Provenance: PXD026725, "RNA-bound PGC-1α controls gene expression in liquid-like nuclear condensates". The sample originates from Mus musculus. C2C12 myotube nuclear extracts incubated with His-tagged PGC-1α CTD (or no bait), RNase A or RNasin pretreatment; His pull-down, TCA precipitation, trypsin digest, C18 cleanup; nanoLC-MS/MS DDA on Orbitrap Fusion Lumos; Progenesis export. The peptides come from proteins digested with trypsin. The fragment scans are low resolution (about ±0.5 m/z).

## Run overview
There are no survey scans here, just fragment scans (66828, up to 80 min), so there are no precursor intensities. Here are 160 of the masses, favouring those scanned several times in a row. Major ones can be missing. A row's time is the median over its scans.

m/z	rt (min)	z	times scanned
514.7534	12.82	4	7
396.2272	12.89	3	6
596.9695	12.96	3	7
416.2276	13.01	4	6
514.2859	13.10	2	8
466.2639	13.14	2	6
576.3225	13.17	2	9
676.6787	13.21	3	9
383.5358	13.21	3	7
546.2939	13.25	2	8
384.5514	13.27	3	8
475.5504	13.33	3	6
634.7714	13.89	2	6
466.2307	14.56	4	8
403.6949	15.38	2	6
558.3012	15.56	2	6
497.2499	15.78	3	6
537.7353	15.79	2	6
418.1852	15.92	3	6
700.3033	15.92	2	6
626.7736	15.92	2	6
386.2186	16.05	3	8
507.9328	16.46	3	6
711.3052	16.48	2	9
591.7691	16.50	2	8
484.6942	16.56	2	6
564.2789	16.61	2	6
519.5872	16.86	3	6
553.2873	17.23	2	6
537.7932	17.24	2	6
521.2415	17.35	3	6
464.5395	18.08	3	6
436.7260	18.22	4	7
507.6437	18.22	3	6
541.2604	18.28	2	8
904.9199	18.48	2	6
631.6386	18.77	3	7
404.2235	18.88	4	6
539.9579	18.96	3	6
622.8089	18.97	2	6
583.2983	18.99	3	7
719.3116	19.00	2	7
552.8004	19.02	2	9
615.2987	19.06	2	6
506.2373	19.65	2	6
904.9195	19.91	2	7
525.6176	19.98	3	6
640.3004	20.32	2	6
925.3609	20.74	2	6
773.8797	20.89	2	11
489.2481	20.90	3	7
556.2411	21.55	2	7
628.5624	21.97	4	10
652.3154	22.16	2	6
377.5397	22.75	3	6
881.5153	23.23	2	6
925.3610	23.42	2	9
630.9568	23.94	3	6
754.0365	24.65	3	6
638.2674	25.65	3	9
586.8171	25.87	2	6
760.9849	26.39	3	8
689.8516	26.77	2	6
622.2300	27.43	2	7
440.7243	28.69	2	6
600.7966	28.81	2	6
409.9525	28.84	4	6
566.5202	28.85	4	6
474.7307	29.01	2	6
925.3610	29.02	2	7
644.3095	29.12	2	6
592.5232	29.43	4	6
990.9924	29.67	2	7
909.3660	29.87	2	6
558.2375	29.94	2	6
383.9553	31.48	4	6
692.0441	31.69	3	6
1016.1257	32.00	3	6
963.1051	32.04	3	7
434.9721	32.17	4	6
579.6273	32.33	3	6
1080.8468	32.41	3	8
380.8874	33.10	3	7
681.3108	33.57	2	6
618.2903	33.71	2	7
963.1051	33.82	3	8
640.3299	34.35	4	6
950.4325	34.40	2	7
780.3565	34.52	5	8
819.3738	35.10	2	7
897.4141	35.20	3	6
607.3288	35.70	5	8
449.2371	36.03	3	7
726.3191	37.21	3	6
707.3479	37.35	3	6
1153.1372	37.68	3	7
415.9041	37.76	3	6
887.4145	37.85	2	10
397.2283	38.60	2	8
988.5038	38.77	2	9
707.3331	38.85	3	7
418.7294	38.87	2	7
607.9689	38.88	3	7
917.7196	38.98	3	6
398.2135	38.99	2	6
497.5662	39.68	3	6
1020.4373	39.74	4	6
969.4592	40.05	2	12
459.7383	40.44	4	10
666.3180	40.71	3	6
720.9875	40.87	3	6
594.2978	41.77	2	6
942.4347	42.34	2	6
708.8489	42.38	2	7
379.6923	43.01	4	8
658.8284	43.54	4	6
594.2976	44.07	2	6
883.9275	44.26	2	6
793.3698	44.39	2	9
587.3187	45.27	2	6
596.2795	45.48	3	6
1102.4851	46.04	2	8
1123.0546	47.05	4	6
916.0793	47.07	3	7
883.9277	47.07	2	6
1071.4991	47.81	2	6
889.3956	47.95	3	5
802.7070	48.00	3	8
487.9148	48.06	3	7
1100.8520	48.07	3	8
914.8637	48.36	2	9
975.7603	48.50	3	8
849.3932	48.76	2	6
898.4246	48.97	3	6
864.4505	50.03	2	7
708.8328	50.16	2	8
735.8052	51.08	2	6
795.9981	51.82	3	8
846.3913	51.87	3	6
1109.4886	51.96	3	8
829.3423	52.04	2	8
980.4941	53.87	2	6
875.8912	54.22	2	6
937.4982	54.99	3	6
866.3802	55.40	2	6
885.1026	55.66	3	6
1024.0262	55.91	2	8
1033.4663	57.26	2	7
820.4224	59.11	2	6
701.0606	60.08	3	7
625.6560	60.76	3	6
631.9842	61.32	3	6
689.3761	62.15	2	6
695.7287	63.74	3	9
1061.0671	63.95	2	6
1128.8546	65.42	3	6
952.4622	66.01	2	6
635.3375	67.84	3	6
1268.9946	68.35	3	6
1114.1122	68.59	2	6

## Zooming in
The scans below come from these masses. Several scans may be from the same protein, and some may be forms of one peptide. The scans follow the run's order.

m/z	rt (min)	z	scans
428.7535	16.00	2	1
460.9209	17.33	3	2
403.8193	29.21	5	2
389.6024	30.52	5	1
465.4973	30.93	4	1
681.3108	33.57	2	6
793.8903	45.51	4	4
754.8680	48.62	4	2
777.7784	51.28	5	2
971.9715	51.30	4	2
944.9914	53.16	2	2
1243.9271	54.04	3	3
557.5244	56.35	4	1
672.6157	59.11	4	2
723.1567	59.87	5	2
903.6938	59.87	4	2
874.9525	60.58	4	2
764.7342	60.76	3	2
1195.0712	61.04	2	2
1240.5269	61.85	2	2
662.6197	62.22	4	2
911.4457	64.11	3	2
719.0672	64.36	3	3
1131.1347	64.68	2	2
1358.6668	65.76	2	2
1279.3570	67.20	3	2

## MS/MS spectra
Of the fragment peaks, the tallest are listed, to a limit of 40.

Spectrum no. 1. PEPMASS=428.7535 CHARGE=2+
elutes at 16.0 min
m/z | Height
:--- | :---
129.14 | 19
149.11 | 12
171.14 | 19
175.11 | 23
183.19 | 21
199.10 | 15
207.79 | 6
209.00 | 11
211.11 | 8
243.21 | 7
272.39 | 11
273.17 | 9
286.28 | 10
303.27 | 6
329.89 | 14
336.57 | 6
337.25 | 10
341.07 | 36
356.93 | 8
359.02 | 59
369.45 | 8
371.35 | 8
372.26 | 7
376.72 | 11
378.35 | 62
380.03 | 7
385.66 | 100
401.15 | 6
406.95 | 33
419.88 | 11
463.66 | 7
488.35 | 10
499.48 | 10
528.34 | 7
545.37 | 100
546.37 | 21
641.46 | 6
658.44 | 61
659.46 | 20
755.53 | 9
Fragment ions:
y5+: 545.37
y7++: 378.35
y6+: 658.44
y1+: 175.11
y5+ iso1: 546.37
y6+ iso1: 659.46
a2+: 171.14
b2+: 199.10
y6++: 329.89
precursor-H2O++: 419.88
y4+: 488.35
y2-NH3+: 286.28
y7+: 755.53
y5-NH3+: 528.34
y6-NH3+: 641.46
y2+: 303.27
Best match: TPLGGQKR (prob. 99%)

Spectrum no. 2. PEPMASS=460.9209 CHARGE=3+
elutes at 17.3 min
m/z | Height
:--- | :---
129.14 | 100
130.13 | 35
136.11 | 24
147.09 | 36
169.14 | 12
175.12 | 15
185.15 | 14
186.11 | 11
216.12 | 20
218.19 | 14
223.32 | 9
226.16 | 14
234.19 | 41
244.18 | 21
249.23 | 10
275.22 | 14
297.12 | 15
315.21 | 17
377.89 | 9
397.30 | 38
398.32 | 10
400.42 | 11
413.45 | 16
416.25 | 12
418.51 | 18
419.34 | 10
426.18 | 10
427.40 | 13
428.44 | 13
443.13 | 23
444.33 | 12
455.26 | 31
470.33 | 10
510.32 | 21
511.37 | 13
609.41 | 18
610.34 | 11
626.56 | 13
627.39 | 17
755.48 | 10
Fragment ions:
y1-H2O+: 129.14
y2+: 234.19
y3+: 397.30
y1+: 147.09
precursor-H2O+++: 455.26
Y immonium: 136.11
y4+: 510.32
y2-H2O+: 216.12
y5+: 609.41
b3-NH3+: 297.12
b2-NH3+: 169.14
y3+ iso1: 398.32
Best match: QGQSKDKVIYSK (prob. 99%)

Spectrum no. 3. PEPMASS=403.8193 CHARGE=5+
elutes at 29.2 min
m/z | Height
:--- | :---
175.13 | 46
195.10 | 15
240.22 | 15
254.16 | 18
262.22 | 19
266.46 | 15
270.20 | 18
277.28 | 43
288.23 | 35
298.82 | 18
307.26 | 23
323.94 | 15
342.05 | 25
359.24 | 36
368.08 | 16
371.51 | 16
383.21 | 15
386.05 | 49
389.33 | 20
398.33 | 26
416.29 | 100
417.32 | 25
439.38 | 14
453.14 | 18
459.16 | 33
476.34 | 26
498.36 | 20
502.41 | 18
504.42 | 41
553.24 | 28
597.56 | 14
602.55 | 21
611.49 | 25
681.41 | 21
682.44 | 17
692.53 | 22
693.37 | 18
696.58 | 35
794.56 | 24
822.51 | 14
Fragment ions:
y4+: 416.29
y1+: 175.13
y5++: 277.28
b4+: 504.42
y3+: 359.24
b12++: 696.58
y13+++: 459.16
y5+: 553.24
a4+: 476.34
b10++: 611.49
y8+: 794.56
b10-H2O++: 602.55
y7+: 681.41
a3+: 389.33
y2+: 262.22
b2+: 270.20
Best match: RLFSHPREPTLGAHGPSR (prob. 99%)

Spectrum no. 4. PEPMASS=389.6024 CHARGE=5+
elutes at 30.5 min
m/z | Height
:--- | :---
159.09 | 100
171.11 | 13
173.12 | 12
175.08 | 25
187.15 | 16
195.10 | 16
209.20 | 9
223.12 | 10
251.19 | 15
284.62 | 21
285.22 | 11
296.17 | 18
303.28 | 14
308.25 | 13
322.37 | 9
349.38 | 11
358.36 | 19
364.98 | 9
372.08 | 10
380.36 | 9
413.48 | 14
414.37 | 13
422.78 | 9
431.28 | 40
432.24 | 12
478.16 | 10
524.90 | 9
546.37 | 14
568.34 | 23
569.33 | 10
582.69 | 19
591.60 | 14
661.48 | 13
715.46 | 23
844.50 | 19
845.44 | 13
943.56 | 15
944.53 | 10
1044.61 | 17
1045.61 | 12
Fragment ions:
a2+: 159.09
y3+: 431.28
y1+: 175.08
y5+: 715.46
y4+: 568.34
y6+: 844.50
y5++: 358.36
y8+: 1044.61
b2+: 187.15
y7+: 943.56
y9++: 591.60
y2+: 303.28
y6+ iso1: 845.44
y8+ iso1: 1045.61
y3+ iso1: 432.24
y4+ iso1: 569.33
y11+++: 478.16
y7+ iso1: 944.53
y6++: 422.78
Best match: SVAPTGHLHTVEFHQQR (prob. 99%)

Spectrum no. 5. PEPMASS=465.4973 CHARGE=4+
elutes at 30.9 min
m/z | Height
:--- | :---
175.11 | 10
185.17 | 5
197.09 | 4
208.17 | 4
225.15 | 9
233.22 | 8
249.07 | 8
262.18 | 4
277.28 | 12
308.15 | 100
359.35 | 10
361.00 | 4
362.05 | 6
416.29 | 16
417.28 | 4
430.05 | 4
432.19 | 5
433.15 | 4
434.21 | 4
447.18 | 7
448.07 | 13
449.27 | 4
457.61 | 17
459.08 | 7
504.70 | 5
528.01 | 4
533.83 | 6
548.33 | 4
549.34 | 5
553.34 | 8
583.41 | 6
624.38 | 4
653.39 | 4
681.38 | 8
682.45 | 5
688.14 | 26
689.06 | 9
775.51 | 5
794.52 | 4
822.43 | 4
Against scan 3, this peptide measures about 156.10 Da lighter. Shared peaks include that scan's y1+, y2+, y3+, y4+, y5+, y5++, y7+ and y8+.
Fragment ions:
y13++: 688.14
y4+: 416.29
y9++: 448.07
y5++: 277.28
y1+: 175.11
y3+: 359.35
y7+: 681.38
a2+: 233.22
y5+: 553.34
y8+: 794.52
y2+: 262.18
y6+: 624.38
y4+ iso1: 417.28
Best match: LFSHPREPTLGAHGPSR (prob. 99%)

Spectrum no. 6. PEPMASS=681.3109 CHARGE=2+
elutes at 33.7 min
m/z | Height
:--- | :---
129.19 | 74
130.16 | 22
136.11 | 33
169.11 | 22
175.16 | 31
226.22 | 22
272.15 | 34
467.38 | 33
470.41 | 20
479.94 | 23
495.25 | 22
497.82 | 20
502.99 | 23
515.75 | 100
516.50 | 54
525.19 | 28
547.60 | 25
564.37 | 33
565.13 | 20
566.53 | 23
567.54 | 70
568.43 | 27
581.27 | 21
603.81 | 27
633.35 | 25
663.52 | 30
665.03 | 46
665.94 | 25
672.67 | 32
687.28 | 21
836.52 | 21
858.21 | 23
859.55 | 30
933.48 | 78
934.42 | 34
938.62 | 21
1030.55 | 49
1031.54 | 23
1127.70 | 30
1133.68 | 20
Fragment ions:
y9++: 515.75
y8+: 933.48
y9+: 1030.55
y2+: 272.15
y8+ iso1: 934.42
y10++: 564.37
y8++: 467.38
precursor-H2O++: 672.67
y1+: 175.16
y10+: 1127.70
y9+ iso1: 1031.54
y7+: 836.52
Best match: M(+15.99)SPPPSSFNEPR (prob. 99%)

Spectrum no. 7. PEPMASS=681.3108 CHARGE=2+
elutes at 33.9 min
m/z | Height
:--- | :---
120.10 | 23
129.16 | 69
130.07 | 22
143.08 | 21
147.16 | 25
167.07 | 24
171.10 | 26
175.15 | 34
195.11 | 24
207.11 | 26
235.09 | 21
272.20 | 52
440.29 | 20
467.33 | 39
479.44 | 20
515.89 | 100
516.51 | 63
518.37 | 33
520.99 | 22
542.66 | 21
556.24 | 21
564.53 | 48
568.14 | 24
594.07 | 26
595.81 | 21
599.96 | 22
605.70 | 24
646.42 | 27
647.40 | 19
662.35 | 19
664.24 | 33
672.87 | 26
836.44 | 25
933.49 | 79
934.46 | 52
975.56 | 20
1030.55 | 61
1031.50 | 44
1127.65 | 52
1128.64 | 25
The same precursor as scan 6 and at about the same time. Recurring here: that scan's y2+, y7+, y8+, y8++, y9+, y9++, y10+ and y10++.
Fragment ions:
y9++: 515.89
y8+: 933.49
y9+: 1030.55
y2+: 272.20
y8+ iso1: 934.46
y10+: 1127.65
y10++: 564.53
y9+ iso1: 1031.50
y8++: 467.33
y1+: 175.15
a2+: 207.11
y10+ iso1: 1128.64
y7+: 836.44
b2+: 235.09
y5+: 662.35
Best match: M(+15.99)SPPPSSFNEPR (prob. 99%)

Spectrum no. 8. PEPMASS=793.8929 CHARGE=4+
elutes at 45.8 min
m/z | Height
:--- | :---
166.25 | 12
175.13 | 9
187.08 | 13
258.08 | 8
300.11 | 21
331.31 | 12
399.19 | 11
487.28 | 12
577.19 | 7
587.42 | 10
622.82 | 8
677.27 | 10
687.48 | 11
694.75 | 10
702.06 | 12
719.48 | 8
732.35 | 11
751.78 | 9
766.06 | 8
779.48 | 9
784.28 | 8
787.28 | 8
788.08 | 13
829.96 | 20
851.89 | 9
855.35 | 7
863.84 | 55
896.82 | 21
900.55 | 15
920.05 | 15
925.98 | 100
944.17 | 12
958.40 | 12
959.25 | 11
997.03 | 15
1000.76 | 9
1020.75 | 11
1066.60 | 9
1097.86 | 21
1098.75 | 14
Fragment ions:
y23+++: 863.84
y20++: 1097.86
y24+++: 896.82
b3+: 300.11
y22+++: 829.96
y27+++: 997.03
y16++ or b17++: 900.55
y17++: 944.17
y2++: 166.25
y8++: 487.28
y2+: 331.31
b4+: 399.19
y28+++: 1020.75
b13++ or y12++: 687.48
y20+++: 732.35
b11++ or y10++: 587.42
y13++: 751.78
y15++: 851.89
y18++ or b19++: 1000.76
y1+: 175.13
y14++: 787.28
y21+++: 784.28
y7-NH3+: 855.35
Best match: (+42.01)-AADVSVTHRPPLSPEAEAEAETPETVDRR (prob. 99%)

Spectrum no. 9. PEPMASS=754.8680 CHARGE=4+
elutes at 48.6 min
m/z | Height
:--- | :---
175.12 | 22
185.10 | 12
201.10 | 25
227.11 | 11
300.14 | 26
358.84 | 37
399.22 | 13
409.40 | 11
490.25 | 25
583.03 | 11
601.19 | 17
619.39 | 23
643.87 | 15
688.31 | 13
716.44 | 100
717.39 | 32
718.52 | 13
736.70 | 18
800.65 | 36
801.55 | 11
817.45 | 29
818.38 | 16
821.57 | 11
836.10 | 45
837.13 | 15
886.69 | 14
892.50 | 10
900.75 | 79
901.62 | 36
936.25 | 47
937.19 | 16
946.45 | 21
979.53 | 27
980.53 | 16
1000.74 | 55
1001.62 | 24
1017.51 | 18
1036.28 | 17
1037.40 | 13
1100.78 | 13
Compared with scan 8, this peptide measures about 156.10 Da lighter. Recurring here: that scan's b3+, b4+ and y1+. Moved by the same mass, divided by the ion's charge: scan 8's y8++ to 409.40 (y7++ here).
Fragment ions:
y6+: 716.44
b17++: 900.75
b19++: 1000.74
b18++: 936.25
b16++: 836.10
y6++: 358.84
b15++: 800.65
y6+ iso1: 717.39
y7+: 817.45
b9+: 979.53
b3+: 300.14
y4+: 490.25
y5+: 619.39
y1+: 175.12
y8+: 946.45
y9+: 1017.51
b20++: 1036.28
y7+ iso1: 818.38
b9+ iso1: 980.53
b12++: 643.87
b4+: 399.22
b21++: 1100.78
b2+: 185.10
y7++: 409.40
Best match: (+42.01)-AADVSVTHRPPLSPEAEAEAETPETVDR (prob. 99%)

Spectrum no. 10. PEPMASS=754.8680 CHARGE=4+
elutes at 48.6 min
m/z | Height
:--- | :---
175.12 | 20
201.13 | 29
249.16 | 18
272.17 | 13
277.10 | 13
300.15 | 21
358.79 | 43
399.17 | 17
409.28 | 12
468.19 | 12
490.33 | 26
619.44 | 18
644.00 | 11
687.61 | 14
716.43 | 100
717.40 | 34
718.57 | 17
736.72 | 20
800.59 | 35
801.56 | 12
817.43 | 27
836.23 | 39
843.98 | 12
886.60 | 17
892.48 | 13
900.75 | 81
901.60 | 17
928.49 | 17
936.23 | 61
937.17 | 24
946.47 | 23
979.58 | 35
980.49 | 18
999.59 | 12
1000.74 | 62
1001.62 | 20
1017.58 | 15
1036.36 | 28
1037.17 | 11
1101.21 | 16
Same precursor as scan 9 and at about the same time. The peaks in common include that scan's y4+, y5+, y6+, y6++, y7+, y7++, y8+ and y9+.
Fragment ions:
y6+: 716.43
b17++: 900.75
b19++: 1000.74
b18++: 936.23
y6++: 358.79
b16++: 836.23
b15++: 800.59
b9+: 979.58
y6+ iso1: 717.40
b20++: 1036.36
y7+: 817.43
y4+: 490.33
y8+: 946.47
b3+: 300.15
y1+: 175.12
y5+: 619.44
b9+ iso1: 980.49
b4+: 399.17
y8-H2O+: 928.49
y9+: 1017.58
b13++: 687.61
a3+ or y2-H2O+: 272.17
y7++: 409.28
b5-H2O+: 468.19
y9-H2O+: 999.59
b12++: 644.00
Best match: (+42.01)-AADVSVTHRPPLSPEAEAEAETPETVDR (prob. 99%)

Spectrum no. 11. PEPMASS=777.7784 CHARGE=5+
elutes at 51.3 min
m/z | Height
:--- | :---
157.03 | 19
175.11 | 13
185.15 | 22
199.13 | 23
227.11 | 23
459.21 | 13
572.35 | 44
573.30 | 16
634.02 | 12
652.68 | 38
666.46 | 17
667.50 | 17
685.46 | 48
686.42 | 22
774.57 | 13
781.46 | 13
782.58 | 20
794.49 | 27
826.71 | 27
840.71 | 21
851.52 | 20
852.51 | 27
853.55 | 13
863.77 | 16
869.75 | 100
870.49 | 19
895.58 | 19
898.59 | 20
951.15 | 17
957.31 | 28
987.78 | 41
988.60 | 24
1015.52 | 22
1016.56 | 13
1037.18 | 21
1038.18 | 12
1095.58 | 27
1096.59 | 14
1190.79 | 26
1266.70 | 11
Fragment ions:
y24+++: 869.75
b6+: 685.46
b5+: 572.35
y18++: 987.78
y22+++: 794.49
y15++: 826.71
b10+: 1095.58
y7+: 852.51
y22++: 1190.79
y8+: 1015.52
b6+ iso1: 686.42
y19++: 1037.18
b8-H2O+: 851.52
b6-H2O+: 667.50
y5+: 666.46
b5+ iso1: 573.30
b10+ iso1: 1096.59
y1+: 175.11
y7+ iso1: 853.55
y8+ iso1: 1016.56
b4+: 459.21
y6+: 781.46
y11++: 634.02
y11+: 1266.70
Best match: SFSHLLPSPEPSPEGSYVGQHSQGLGGHYADSYLKR (prob. 99%)

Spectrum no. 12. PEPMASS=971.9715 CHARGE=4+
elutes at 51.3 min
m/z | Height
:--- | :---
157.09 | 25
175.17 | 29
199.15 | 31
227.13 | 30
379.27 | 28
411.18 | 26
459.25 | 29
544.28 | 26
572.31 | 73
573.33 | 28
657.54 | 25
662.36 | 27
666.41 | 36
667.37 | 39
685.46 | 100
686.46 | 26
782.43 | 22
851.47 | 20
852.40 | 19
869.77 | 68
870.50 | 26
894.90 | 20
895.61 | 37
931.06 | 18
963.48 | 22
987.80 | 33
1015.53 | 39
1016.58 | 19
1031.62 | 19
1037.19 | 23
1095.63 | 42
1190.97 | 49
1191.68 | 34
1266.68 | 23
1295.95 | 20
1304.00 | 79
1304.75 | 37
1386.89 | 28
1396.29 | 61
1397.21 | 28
The same neutral mass as scan 11, in a different charge state and at about the same time. Shared peaks include that scan's y1+, y5+, y8+, y11+, y18++, y19++, y22++ and y24+++.
Fragment ions:
b6+: 685.46
y24++: 1304.00
b5+: 572.31
y24+++: 869.77
y22++: 1190.97
b10+: 1095.63
y8+: 1015.53
b6-H2O+: 667.37
y5+: 666.41
y10-H2O+: 1191.68
y18++: 987.80
b4+: 459.25
y1+: 175.17
y26-H2O++: 1386.89
b5+ iso1: 573.33
b6+ iso1: 686.46
a5+: 544.28
y1-H2O+: 157.09
y11+: 1266.68
y19++: 1037.19
b7+: 782.43
b8-H2O+: 851.47
y16++: 894.90
y8+ iso1: 1016.58
y26+++: 931.06
Best match: SFSHLLPSPEPSPEGSYVGQHSQGLGGHYADSYLKR (prob. 90%)

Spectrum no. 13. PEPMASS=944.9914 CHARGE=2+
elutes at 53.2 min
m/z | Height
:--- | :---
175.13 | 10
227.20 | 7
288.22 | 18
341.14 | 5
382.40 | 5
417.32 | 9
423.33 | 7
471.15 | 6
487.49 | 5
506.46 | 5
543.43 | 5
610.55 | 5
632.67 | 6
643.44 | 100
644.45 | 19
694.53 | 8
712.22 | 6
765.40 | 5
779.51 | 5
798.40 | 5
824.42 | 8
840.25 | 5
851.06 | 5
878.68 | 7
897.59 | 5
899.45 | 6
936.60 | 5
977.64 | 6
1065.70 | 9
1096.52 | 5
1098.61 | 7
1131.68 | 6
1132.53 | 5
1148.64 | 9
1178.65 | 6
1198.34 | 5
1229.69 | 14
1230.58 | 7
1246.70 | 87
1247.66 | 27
Fragment ions:
y5+: 643.44
b11+: 1246.70
b11+ iso1: 1247.66
y5+ iso1: 644.45
y2+: 288.22
b11-NH3+: 1229.69
y1+: 175.13
y9+: 1065.70
y3+: 417.32
b7+: 824.42
b11-NH3+ iso1: 1230.58
y10+: 1178.65
b10+: 1131.68
b10+ iso1: 1132.53
Best match: RAPEQELPPLDPEEIR (prob. 90%)

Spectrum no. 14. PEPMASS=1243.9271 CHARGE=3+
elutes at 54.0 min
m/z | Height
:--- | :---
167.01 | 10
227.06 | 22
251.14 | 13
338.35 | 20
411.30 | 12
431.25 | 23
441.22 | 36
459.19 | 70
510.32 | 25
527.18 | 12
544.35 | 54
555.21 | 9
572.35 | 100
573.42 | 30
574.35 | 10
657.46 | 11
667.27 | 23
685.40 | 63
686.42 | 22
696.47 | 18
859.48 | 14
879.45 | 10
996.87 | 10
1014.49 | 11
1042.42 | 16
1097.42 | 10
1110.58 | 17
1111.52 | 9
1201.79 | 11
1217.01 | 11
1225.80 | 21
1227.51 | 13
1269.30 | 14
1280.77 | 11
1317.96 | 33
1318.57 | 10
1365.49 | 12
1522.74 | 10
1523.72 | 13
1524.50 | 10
Fragment ions:
b5+: 572.35
b4+: 459.19
b6+: 685.40
a5+: 544.35
b4-H2O+: 441.22
y25++: 1317.96
b5+ iso1: 573.42
y4+: 510.32
a4+: 431.25
b6+ iso1: 686.42
y23++: 1225.80
y6+: 696.47
y10+: 1110.58
y7+: 859.48
y24++: 1269.30
a6+: 657.46
y12+: 1280.77
y29++: 1522.74
y10+ iso1: 1111.52
Best match: SFSHLLPSPEPSPEGSYVGQHSQGLGGHYADSYLK as its M+1 isotope (prob. 90%)

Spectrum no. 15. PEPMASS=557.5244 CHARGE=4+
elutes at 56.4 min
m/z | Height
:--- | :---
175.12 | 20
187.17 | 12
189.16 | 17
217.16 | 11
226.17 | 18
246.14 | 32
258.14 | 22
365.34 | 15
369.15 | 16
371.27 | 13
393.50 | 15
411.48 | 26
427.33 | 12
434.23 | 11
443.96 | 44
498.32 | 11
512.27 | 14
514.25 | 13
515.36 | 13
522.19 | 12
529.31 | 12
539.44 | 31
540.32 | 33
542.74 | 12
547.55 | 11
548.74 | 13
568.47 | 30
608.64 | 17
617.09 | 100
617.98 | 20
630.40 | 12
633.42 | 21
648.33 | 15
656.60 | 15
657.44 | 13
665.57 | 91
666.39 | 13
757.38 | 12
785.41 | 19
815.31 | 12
Fragment ions:
y11++: 617.09
y12++: 665.57
a2+: 246.14
y10++: 568.47
y1+: 175.12
b6+: 785.41
b5+: 648.33
b6++: 393.50
y6++: 365.34
y4+: 515.36
y3-NH3+: 427.33
y5+: 630.40
b3+: 434.23
b8++ or y4-NH3+: 498.32
Best match: C(+57.02)LC(+57.02)VDHLPPGFSDVDALRR (prob. 99%)

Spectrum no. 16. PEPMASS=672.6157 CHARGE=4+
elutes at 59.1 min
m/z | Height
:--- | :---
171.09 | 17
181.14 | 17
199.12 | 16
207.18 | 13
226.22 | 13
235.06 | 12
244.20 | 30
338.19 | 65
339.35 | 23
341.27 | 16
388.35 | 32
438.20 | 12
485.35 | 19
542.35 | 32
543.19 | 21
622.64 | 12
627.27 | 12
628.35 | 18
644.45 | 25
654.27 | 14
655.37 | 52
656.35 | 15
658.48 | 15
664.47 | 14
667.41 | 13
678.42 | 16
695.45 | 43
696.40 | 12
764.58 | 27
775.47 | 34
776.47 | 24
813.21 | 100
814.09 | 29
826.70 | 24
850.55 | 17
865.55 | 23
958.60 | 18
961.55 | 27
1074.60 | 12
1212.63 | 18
Fragment ions:
y15++: 813.21
y2+: 338.19
b7+: 655.37
y6+: 775.47
y15+++: 542.35
y6++: 388.35
y14++: 764.58
y8+: 961.55
b9+: 865.55
b2+: 171.09
y5+: 678.42
b7+ iso1: 656.35
y9+: 1074.60
Best match: GLPKDSGPLPTPPGVSLLGEPPKDYR (prob. 90%)

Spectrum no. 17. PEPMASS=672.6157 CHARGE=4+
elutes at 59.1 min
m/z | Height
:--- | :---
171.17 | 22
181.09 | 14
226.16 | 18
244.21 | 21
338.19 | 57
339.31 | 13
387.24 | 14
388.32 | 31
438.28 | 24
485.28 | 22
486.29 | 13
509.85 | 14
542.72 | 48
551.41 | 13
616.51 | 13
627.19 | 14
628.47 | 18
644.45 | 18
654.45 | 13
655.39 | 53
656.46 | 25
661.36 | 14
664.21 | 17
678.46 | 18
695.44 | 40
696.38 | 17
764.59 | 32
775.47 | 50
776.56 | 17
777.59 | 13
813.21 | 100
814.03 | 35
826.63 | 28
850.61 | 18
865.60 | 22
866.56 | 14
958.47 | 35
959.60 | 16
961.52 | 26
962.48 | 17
The same precursor as scan 16 and at about the same time. The peaks in common include that scan's y2+, y5+, y6+, y6++, y8+, y14++, y15++ and y15+++.
Fragment ions:
y15++: 813.21
y2+: 338.19
b7+: 655.39
y6+: 775.47
y15+++: 542.72
y14++: 764.59
y6++: 388.32
y8+: 961.52
b7+ iso1: 656.46
b2+: 171.17
b9+: 865.60
y5+: 678.46
y6+ iso1: 776.56
y8+ iso1: 962.48
y5-NH3+: 661.36
b9+ iso1: 866.56
Best match: GLPKDSGPLPTPPGVSLLGEPPKDYR (prob. 90%)

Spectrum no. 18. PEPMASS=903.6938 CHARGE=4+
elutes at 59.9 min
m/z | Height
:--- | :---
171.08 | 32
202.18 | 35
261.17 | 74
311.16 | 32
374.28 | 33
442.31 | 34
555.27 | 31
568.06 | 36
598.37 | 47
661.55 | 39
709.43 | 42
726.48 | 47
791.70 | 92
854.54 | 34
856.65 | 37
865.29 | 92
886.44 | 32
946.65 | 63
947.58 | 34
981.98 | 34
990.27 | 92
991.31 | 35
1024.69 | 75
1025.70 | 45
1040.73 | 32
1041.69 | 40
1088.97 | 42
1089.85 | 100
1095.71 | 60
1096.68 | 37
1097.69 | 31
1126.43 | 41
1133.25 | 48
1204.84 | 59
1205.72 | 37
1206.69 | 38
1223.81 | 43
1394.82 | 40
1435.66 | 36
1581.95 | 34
Fragment ions:
y16++: 865.29
y18++: 990.27
y15++: 791.70
y9+: 1024.69
y2+: 261.17
y10+: 1095.71
y23++: 1204.84
y5+: 598.37
y6+: 726.48
y9+ iso1: 1025.70
y11+: 1223.81
b12+: 1041.69
y10+ iso1: 1096.68
b16+: 1435.66
b3+: 202.18
y7+: 854.54
y15+: 1581.95
y3+: 374.28
y19++: 1040.73
Best match: SGGGSGGPLSHFYSGSPTSYFTSGLQAGLKQSHLNK (prob. 99%)

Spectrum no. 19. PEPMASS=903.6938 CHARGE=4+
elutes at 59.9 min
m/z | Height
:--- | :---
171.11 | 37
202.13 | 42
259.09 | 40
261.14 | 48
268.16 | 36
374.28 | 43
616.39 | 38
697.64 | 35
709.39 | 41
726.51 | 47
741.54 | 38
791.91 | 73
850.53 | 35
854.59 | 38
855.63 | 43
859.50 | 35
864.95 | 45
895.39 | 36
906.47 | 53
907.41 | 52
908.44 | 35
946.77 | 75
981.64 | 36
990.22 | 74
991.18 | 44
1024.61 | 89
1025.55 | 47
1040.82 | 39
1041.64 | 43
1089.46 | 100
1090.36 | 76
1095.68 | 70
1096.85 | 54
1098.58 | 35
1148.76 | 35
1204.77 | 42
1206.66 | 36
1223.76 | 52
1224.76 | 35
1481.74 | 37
Same precursor as scan 18 and at about the same time. Recurring here: that scan's y6+, y7+, y9+, y10+, y11+, y18++, y19++ and y23++.
Fragment ions:
y20++: 1089.46
y9+: 1024.61
y18++: 990.22
y10+: 1095.68
y10+ iso1: 1096.85
y11+: 1223.76
y2+: 261.14
y9+ iso1: 1025.55
y6+: 726.51
y3+: 374.28
b12+: 1041.64
y23++: 1204.77
b3+: 202.13
b4+: 259.09
y19++: 1040.82
y7+: 854.59
y11+ iso1: 1224.76
y13++: 697.64
Best match: SGGGSGGPLSHFYSGSPTSYFTSGLQAGLKQSHLNK (prob. 99%)

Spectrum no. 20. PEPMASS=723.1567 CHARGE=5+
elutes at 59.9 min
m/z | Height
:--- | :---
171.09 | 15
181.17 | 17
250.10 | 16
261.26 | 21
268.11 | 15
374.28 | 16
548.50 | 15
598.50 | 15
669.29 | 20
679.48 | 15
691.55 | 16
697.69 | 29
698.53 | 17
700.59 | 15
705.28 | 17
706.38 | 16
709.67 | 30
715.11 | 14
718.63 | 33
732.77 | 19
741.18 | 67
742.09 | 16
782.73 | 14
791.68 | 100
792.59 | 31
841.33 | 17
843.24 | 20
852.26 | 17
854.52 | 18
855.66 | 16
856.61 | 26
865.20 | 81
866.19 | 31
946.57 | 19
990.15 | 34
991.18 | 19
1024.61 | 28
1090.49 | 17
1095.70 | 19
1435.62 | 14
The same neutral mass as scan 18, at another charge and at about the same time. Recurring here: that scan's y3+, y5+, y7+, y9+, y10+, y15++, y16++ and y18++.
Fragment ions:
y15++: 791.68
y16++: 865.20
y14++: 741.18
y18++: 990.15
b16++: 718.63
y13++: 697.69
y9+: 1024.61
y2+: 261.26
y12++: 669.29
y10+: 1095.70
y17++ or y26-H2O+++: 946.57
y7+: 854.52
y3+: 374.28
y10++: 548.50
y5+: 598.50
b16+: 1435.62
Best match: SGGGSGGPLSHFYSGSPTSYFTSGLQAGLKQSHLNK (prob. 90%)

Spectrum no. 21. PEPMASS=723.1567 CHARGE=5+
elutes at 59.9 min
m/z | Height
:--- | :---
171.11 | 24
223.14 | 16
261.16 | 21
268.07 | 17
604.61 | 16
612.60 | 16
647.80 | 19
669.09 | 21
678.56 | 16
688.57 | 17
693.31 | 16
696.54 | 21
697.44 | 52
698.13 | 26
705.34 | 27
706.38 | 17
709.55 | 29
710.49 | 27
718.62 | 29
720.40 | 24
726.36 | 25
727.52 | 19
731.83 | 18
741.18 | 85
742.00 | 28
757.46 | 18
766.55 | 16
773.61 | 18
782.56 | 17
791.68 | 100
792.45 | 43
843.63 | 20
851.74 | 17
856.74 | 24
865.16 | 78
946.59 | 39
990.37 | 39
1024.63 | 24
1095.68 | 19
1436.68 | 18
Same precursor as scan 20 and at about the same time. Shared peaks include scan 20's y9+, y10+, y12++, y13++, y14++, y15++, y16++ and y18++.
Fragment ions:
y15++: 791.68
y14++: 741.18
y16++: 865.16
y13++: 697.44
y18++: 990.37
y17++: 946.59
b16++: 718.62
y6+: 726.36
y9+: 1024.63
y12++: 669.09
y2+: 261.16
y10+: 1095.68
b10+: 757.46
y11++: 612.60
Best match: SGGGSGGPLSHFYSGSPTSYFTSGLQAGLKQSHLNK (prob. 90%)

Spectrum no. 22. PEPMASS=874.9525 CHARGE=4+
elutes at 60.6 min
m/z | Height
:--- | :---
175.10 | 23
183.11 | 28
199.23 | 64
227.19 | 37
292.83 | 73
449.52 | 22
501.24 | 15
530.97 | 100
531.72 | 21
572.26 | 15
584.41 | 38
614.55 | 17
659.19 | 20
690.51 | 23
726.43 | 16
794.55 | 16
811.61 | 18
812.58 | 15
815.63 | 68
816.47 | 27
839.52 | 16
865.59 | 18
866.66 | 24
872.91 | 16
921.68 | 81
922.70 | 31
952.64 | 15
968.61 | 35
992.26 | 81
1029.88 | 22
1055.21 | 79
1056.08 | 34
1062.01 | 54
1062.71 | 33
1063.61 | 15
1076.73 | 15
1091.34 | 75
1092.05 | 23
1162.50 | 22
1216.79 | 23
Fragment ions:
y9++: 530.97
y16++: 921.68
y27+++: 992.26
y19++: 1055.21
y30+++: 1091.34
y5++: 292.83
y14++: 815.63
a2+: 199.23
y29+++: 1062.01
y5+: 584.41
b2+: 227.19
y22++: 1216.79
y12++: 690.51
y1+: 175.10
b11+: 1162.50
y28+++: 1029.88
y8++: 449.52
y22+++: 811.61
y15++: 872.91
b9+: 952.64
Best match: LLSPIASNRLPPEPGLPDSYGFDYPTDVGPRR (prob. 99%)

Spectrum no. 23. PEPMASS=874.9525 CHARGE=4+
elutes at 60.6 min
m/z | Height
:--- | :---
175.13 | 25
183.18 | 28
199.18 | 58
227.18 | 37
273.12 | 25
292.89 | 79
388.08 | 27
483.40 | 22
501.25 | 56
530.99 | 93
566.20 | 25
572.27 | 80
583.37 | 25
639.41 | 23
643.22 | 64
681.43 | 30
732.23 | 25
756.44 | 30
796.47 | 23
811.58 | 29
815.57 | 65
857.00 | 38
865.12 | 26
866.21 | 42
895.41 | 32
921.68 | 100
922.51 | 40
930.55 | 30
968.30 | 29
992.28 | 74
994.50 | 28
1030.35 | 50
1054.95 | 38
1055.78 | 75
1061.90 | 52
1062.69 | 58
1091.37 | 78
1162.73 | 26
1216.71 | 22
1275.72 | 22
Same precursor as scan 22 and at about the same time. Shared peaks include scan 22's y5++, y9++, y14++, y16++, y19++, y22++, y22+++ and y29+++.
Fragment ions:
y16++: 921.68
y9++: 530.99
y5++: 292.89
y14++: 815.57
a2+: 199.18
y29+++: 1061.90
y19++: 1054.95
b2+: 227.18
y22+++: 811.58
y26+++: 968.30
b11+: 1162.73
y1+: 175.13
y5-H2O+: 566.20
b8+: 796.47
y22++: 1216.71
Best match: LLSPIASNRLPPEPGLPDSYGFDYPTDVGPRR (prob. 90%)

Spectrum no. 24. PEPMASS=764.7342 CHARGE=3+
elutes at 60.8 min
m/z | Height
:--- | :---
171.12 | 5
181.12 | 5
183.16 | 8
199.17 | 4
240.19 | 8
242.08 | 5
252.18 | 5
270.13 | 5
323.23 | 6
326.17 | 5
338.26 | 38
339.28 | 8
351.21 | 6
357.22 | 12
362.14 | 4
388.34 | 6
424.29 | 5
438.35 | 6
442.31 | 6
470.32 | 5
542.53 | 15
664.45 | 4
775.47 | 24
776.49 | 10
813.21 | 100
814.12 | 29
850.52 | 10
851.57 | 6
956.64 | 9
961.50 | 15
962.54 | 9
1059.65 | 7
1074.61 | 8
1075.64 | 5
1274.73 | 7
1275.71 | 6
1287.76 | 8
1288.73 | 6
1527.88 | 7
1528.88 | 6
Relative to scan 16, this peptide measures about 395.25 Da lighter. Recurring here: that scan's y2+, y6+, y6++, y8+, y9+, y15++ and y15+++. Moved by the same mass: that scan's b9+ to 470.32 (b5+ here).
Fragment ions:
y15++: 813.21
y2+: 338.26
y6+: 775.47
y8+: 961.50
y15+++: 542.53
b4+: 357.22
y6+ iso1: 776.49
y8+ iso1: 962.54
y9+: 1074.61
y14+: 1527.88
y11+: 1274.73
b21++: 1059.65
y6++: 388.34
y11+ iso1: 1275.71
y14+ iso1: 1528.88
a5+: 442.31
b3-H2O+: 242.08
b5+: 470.32
y9+ iso1: 1075.64
Best match: DSGPLPTPPGVSLLGEPPKDYR (prob. 99%)

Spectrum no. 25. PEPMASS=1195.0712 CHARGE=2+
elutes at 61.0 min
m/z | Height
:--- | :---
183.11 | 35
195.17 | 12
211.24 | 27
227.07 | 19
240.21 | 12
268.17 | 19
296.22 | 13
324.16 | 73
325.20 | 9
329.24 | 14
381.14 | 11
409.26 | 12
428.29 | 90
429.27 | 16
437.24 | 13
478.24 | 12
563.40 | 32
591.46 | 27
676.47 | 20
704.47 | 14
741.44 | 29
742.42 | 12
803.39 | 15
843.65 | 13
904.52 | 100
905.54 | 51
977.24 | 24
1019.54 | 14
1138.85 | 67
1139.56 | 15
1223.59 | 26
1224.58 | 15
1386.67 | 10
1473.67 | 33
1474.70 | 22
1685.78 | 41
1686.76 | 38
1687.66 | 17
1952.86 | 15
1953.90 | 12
Fragment ions:
y8+: 904.52
y4+: 428.29
y21++: 1138.85
y8+ iso1: 905.54
y15+: 1685.78
y15+ iso1: 1686.76
a2+: 183.11
y13+: 1473.67
a6+: 563.40
y7+: 741.44
b6+: 591.46
b2+: 211.24
y11+ or b12+: 1223.59
y18++: 977.24
y13+ iso1: 1474.70
a7+: 676.47
y4+ iso1: 429.27
y18+: 1952.86
y3+: 329.24
y9+: 1019.54
b7+: 704.47
b4+: 437.24
y15++: 843.65
y7+ iso1: 742.42
y18+ iso1: 1953.90
a4+: 409.26
y12+: 1386.67
Best match: LPPEPGLPDSYGFDYPTDVGPR (prob. 99%)

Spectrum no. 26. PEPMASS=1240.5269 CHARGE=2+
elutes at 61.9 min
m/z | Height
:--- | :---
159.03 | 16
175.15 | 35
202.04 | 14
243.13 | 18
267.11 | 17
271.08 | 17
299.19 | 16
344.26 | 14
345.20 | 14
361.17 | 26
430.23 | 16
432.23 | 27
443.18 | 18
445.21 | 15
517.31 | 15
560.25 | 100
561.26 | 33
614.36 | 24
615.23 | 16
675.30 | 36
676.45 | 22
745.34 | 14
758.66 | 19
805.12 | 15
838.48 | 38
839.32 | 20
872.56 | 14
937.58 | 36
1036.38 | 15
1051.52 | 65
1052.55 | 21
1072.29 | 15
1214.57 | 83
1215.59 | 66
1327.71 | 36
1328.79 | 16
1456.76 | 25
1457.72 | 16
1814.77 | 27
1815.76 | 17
Fragment ions:
y4+: 560.25
y9+: 1214.57
y9+ iso1: 1215.59
y8+: 1051.52
y6+: 838.48
y7+: 937.58
y10+: 1327.71
y5+: 675.30
y1+: 175.15
y4+ iso1: 561.26
y15+: 1814.77
y3+: 432.23
y2+: 361.17
y11+: 1456.76
y8+ iso1: 1052.55
y6+ iso1: 839.32
y15+ iso1: 1815.76
b5-H2O+: 430.23
W immonium: 159.03
y10+ iso1: 1328.79
y11+ iso1: 1457.72
y2-NH3+: 344.26
Best match: GMDSGFAGGEDEIYNVYDQAWR (prob. 99%)

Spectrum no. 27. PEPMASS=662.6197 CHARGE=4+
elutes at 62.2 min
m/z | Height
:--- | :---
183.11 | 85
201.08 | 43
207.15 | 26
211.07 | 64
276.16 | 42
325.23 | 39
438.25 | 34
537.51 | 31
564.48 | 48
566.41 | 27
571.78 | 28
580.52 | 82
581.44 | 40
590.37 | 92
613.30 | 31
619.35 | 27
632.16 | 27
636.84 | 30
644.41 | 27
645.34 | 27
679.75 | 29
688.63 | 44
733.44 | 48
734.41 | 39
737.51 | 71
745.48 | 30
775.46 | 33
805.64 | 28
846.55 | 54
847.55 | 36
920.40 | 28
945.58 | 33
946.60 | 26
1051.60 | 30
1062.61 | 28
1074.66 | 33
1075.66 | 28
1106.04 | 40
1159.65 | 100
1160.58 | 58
Fragment ions:
y11+: 1159.65
y5+: 590.37
a2+: 183.11
y11++: 580.52
b2+: 211.07
y11+ iso1: 1160.58
b12++: 688.63
y2+: 276.16
y20++: 1106.04
b4+: 438.25
y21+++: 775.46
y15+++: 537.51
y17+++: 613.30
y12++: 636.84
b12-H2O++ or b12-NH3++: 679.75
y15++: 805.64
y10+: 1062.61
b11++: 632.16
y6-NH3+: 644.41
Best match: IPLNPYLNLHSLLPSSNLAGKETR (prob. 90%)

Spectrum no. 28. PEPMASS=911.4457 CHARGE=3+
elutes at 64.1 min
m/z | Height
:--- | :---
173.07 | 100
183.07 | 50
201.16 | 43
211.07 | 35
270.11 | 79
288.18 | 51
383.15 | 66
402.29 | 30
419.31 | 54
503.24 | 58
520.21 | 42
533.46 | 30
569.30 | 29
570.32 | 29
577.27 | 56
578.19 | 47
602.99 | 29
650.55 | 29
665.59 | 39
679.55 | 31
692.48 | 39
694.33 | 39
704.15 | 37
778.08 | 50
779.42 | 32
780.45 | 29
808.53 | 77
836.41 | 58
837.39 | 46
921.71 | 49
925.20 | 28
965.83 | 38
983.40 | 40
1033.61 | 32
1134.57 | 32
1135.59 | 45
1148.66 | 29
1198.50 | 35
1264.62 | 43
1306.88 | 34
Fragment ions:
a2+: 173.07
y8+: 836.41
y5+: 577.27
y3+: 419.31
b3+: 288.18
y14++: 778.08
b2+: 201.16
y9+: 983.40
y6+: 692.48
y11+: 1198.50
y7+: 779.42
b23-H2O++: 1148.66
Best match: TVSLPLPDLGANNLETNM(+15.99)GSDASPFR (prob. 90%)

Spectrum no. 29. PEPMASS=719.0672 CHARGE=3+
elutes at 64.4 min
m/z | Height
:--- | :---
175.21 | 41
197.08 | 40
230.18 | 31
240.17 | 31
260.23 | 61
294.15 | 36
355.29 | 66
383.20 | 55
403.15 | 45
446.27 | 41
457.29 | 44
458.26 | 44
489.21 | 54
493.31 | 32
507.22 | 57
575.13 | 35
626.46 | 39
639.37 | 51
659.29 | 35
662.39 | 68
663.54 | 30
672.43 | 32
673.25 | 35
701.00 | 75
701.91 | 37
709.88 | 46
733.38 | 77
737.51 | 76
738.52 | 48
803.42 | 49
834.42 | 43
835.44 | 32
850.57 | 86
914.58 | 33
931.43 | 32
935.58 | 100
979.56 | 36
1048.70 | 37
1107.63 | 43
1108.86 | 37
Fragment ions:
y9+: 935.58
b8+: 850.57
y7+: 733.38
b7+: 737.51
y6+: 662.39
b3+: 355.29
y2+: 260.23
y13++: 709.88
b10+: 1107.63
y8+: 834.42
y4+: 446.27
y10+: 1048.70
b9+: 979.56
y6+ iso1: 663.54
Best match: KLLPDAVLEQLTTASEADIK (prob. 99%)

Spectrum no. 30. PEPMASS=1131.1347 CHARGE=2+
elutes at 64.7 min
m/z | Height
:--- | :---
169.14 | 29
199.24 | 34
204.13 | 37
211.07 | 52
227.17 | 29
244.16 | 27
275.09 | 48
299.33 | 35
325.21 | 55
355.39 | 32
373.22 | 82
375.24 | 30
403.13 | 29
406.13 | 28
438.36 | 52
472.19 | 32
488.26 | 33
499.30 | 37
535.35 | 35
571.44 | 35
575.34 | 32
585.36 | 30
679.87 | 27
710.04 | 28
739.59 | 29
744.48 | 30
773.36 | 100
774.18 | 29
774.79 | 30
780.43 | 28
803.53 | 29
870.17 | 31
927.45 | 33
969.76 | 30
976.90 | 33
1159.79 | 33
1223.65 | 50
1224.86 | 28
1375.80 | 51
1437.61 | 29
Relative to scan 27, the neutral mass is about 386.19 Da lighter. Recurring here: scan 27's b2+ and b4+. Shifted by that mass: that scan's y5+ to 204.13 (y2+ here), y11+ to 773.36 (y8+ here).
Fragment ions:
y8+: 773.36
b2+: 211.07
b4+: 438.36
b12+: 1375.80
y12+: 1223.65
y3+: 275.09
y2+: 204.13
b5+: 535.35
y18++: 969.76
y8+ iso1: 774.18
b12-NH3++ or b12-H2O++: 679.87
Best match: IPLNPYLNLHSLLPSSNLAGK (prob. 90%)

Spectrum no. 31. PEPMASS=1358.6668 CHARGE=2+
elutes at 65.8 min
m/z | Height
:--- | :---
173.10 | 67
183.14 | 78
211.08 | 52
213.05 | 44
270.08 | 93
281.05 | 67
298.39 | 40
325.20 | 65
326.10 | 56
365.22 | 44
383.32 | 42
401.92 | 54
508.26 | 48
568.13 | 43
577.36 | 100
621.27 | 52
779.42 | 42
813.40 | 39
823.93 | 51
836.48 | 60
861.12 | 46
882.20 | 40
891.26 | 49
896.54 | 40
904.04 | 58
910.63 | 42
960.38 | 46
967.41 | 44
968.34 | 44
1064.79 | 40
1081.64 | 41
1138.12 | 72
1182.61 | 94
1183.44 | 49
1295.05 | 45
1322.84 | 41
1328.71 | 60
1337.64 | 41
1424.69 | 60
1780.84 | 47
Relative to scan 28, the neutral mass is about 16.00 Da lighter. The peaks in common include scan 28's y5+, y7+ and y8+. Moved by the same mass: that scan's y9+ to 967.41, y11+ to 1182.61.
Fragment ions:
y5+: 577.36
y11+: 1182.61
b2-H2O+: 183.14
a2+: 173.10
y13+: 1424.69
y8+: 836.48
y17++: 891.26
y11+ iso1: 1183.44
y17+: 1780.84
y9+: 967.41
y7+: 779.42
b4-H2O+: 383.32
y10+: 1081.64
b11+: 1064.79
Best match: TVSLPLPDLGANNLETNMGSDASPFR (prob. 90%)

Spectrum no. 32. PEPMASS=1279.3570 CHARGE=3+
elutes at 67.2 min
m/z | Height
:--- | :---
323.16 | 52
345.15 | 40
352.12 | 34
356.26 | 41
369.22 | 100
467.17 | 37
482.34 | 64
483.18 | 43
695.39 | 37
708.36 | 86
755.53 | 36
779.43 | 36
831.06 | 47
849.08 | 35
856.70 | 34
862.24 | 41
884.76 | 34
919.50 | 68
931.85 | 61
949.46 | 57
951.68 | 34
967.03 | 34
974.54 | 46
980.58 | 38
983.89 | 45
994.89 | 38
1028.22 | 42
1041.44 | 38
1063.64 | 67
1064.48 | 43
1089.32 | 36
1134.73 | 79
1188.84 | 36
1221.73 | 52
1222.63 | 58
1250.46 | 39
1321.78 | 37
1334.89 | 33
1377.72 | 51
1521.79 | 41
Fragment ions:
y3+: 369.22
y6+: 708.36
y12+: 1134.73
y11+: 1063.64
y4+: 482.34
y9+: 949.46
y13+: 1221.73
b14+: 1377.72
y20++: 974.54
y11+ iso1: 1064.48
y7+: 779.43
y14+: 1334.89
Best match: KPGILGDSPLGTLQAGAQPSNSLLGELSAGGGLAPELPPR (prob. 90%)

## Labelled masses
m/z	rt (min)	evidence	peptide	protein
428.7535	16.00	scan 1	TPLGGQKR	Raver1
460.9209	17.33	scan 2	QGQSKDKVIYSK	Snw1
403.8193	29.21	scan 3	RLFSHPREPTLGAHGPSR	Raver1
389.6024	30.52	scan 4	SVAPTGHLHTVEFHQQR	Trmt61a
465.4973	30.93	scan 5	LFSHPREPTLGAHGPSR	Raver1
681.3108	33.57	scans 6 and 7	M(+15.99)SPPPSSFNEPR	Raver1
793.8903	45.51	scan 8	(+42.01)-AADVSVTHRPPLSPEAEAEAETPETVDRR	Raver1
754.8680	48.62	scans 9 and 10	(+42.01)-AADVSVTHRPPLSPEAEAEAETPETVDR	Raver1
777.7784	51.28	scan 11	SFSHLLPSPEPSPEGSYVGQHSQGLGGHYADSYLKR	Raver1
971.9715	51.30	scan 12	SFSHLLPSPEPSPEGSYVGQHSQGLGGHYADSYLKR	Raver1
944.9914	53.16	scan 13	RAPEQELPPLDPEEIR	Raver1
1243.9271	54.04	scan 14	SFSHLLPSPEPSPEGSYVGQHSQGLGGHYADSYLK as its M+1 isotope	Raver1
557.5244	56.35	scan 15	C(+57.02)LC(+57.02)VDHLPPGFSDVDALRR	Raver1
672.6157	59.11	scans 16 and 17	GLPKDSGPLPTPPGVSLLGEPPKDYR	Raver1
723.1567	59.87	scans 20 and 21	SGGGSGGPLSHFYSGSPTSYFTSGLQAGLKQSHLNK	Raver1
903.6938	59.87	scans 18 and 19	SGGGSGGPLSHFYSGSPTSYFTSGLQAGLKQSHLNK	Raver1
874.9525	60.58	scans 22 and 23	LLSPIASNRLPPEPGLPDSYGFDYPTDVGPRR	Raver1
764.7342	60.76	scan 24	DSGPLPTPPGVSLLGEPPKDYR	Raver1
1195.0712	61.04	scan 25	LPPEPGLPDSYGFDYPTDVGPR	Raver1
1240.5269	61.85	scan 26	GMDSGFAGGEDEIYNVYDQAWR	Snw1
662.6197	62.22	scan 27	IPLNPYLNLHSLLPSSNLAGKETR	Raver1
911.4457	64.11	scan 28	TVSLPLPDLGANNLETNM(+15.99)GSDASPFR	Trmt61a
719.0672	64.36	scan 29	KLLPDAVLEQLTTASEADIK	Nol7
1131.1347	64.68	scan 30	IPLNPYLNLHSLLPSSNLAGK	Raver1
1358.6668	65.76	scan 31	TVSLPLPDLGANNLETNMGSDASPFR	Trmt61a
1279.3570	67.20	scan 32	KPGILGDSPLGTLQAGAQPSNSLLGELSAGGGLAPELPPR	Raver1

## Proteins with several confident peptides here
- Scans 1, 3, 5, 6, 7, 8, 9, 10, 11, 12, 13, 14, 15, 16, 17, 18, 19, 20, 21, 22, 23, 24, 25, 27, 30 and 32: 18 peptides of Ribonucleoprotein PTB-binding 1 (Raver1, Q9CW46). These scans cover residues 2-45, 222-240, 398-437, 484-533, 574-622, 625-672 and 701-744 of its 748 residues.
- Scans 2 and 26: 2 peptides of SNW domain-containing protein 1 (Snw1, Q9CSN1). These scans cover residues 104-115 and 417-438 of its 536 residues.
- Scans 4, 28 and 31: 2 peptides of tRNA (adenine(58)-N(1))-methyltransferase catalytic subunit TRMT61A (Trmt61a, Q80XC2). These scans cover residues 124-140 and 242-267 of its 290 residues.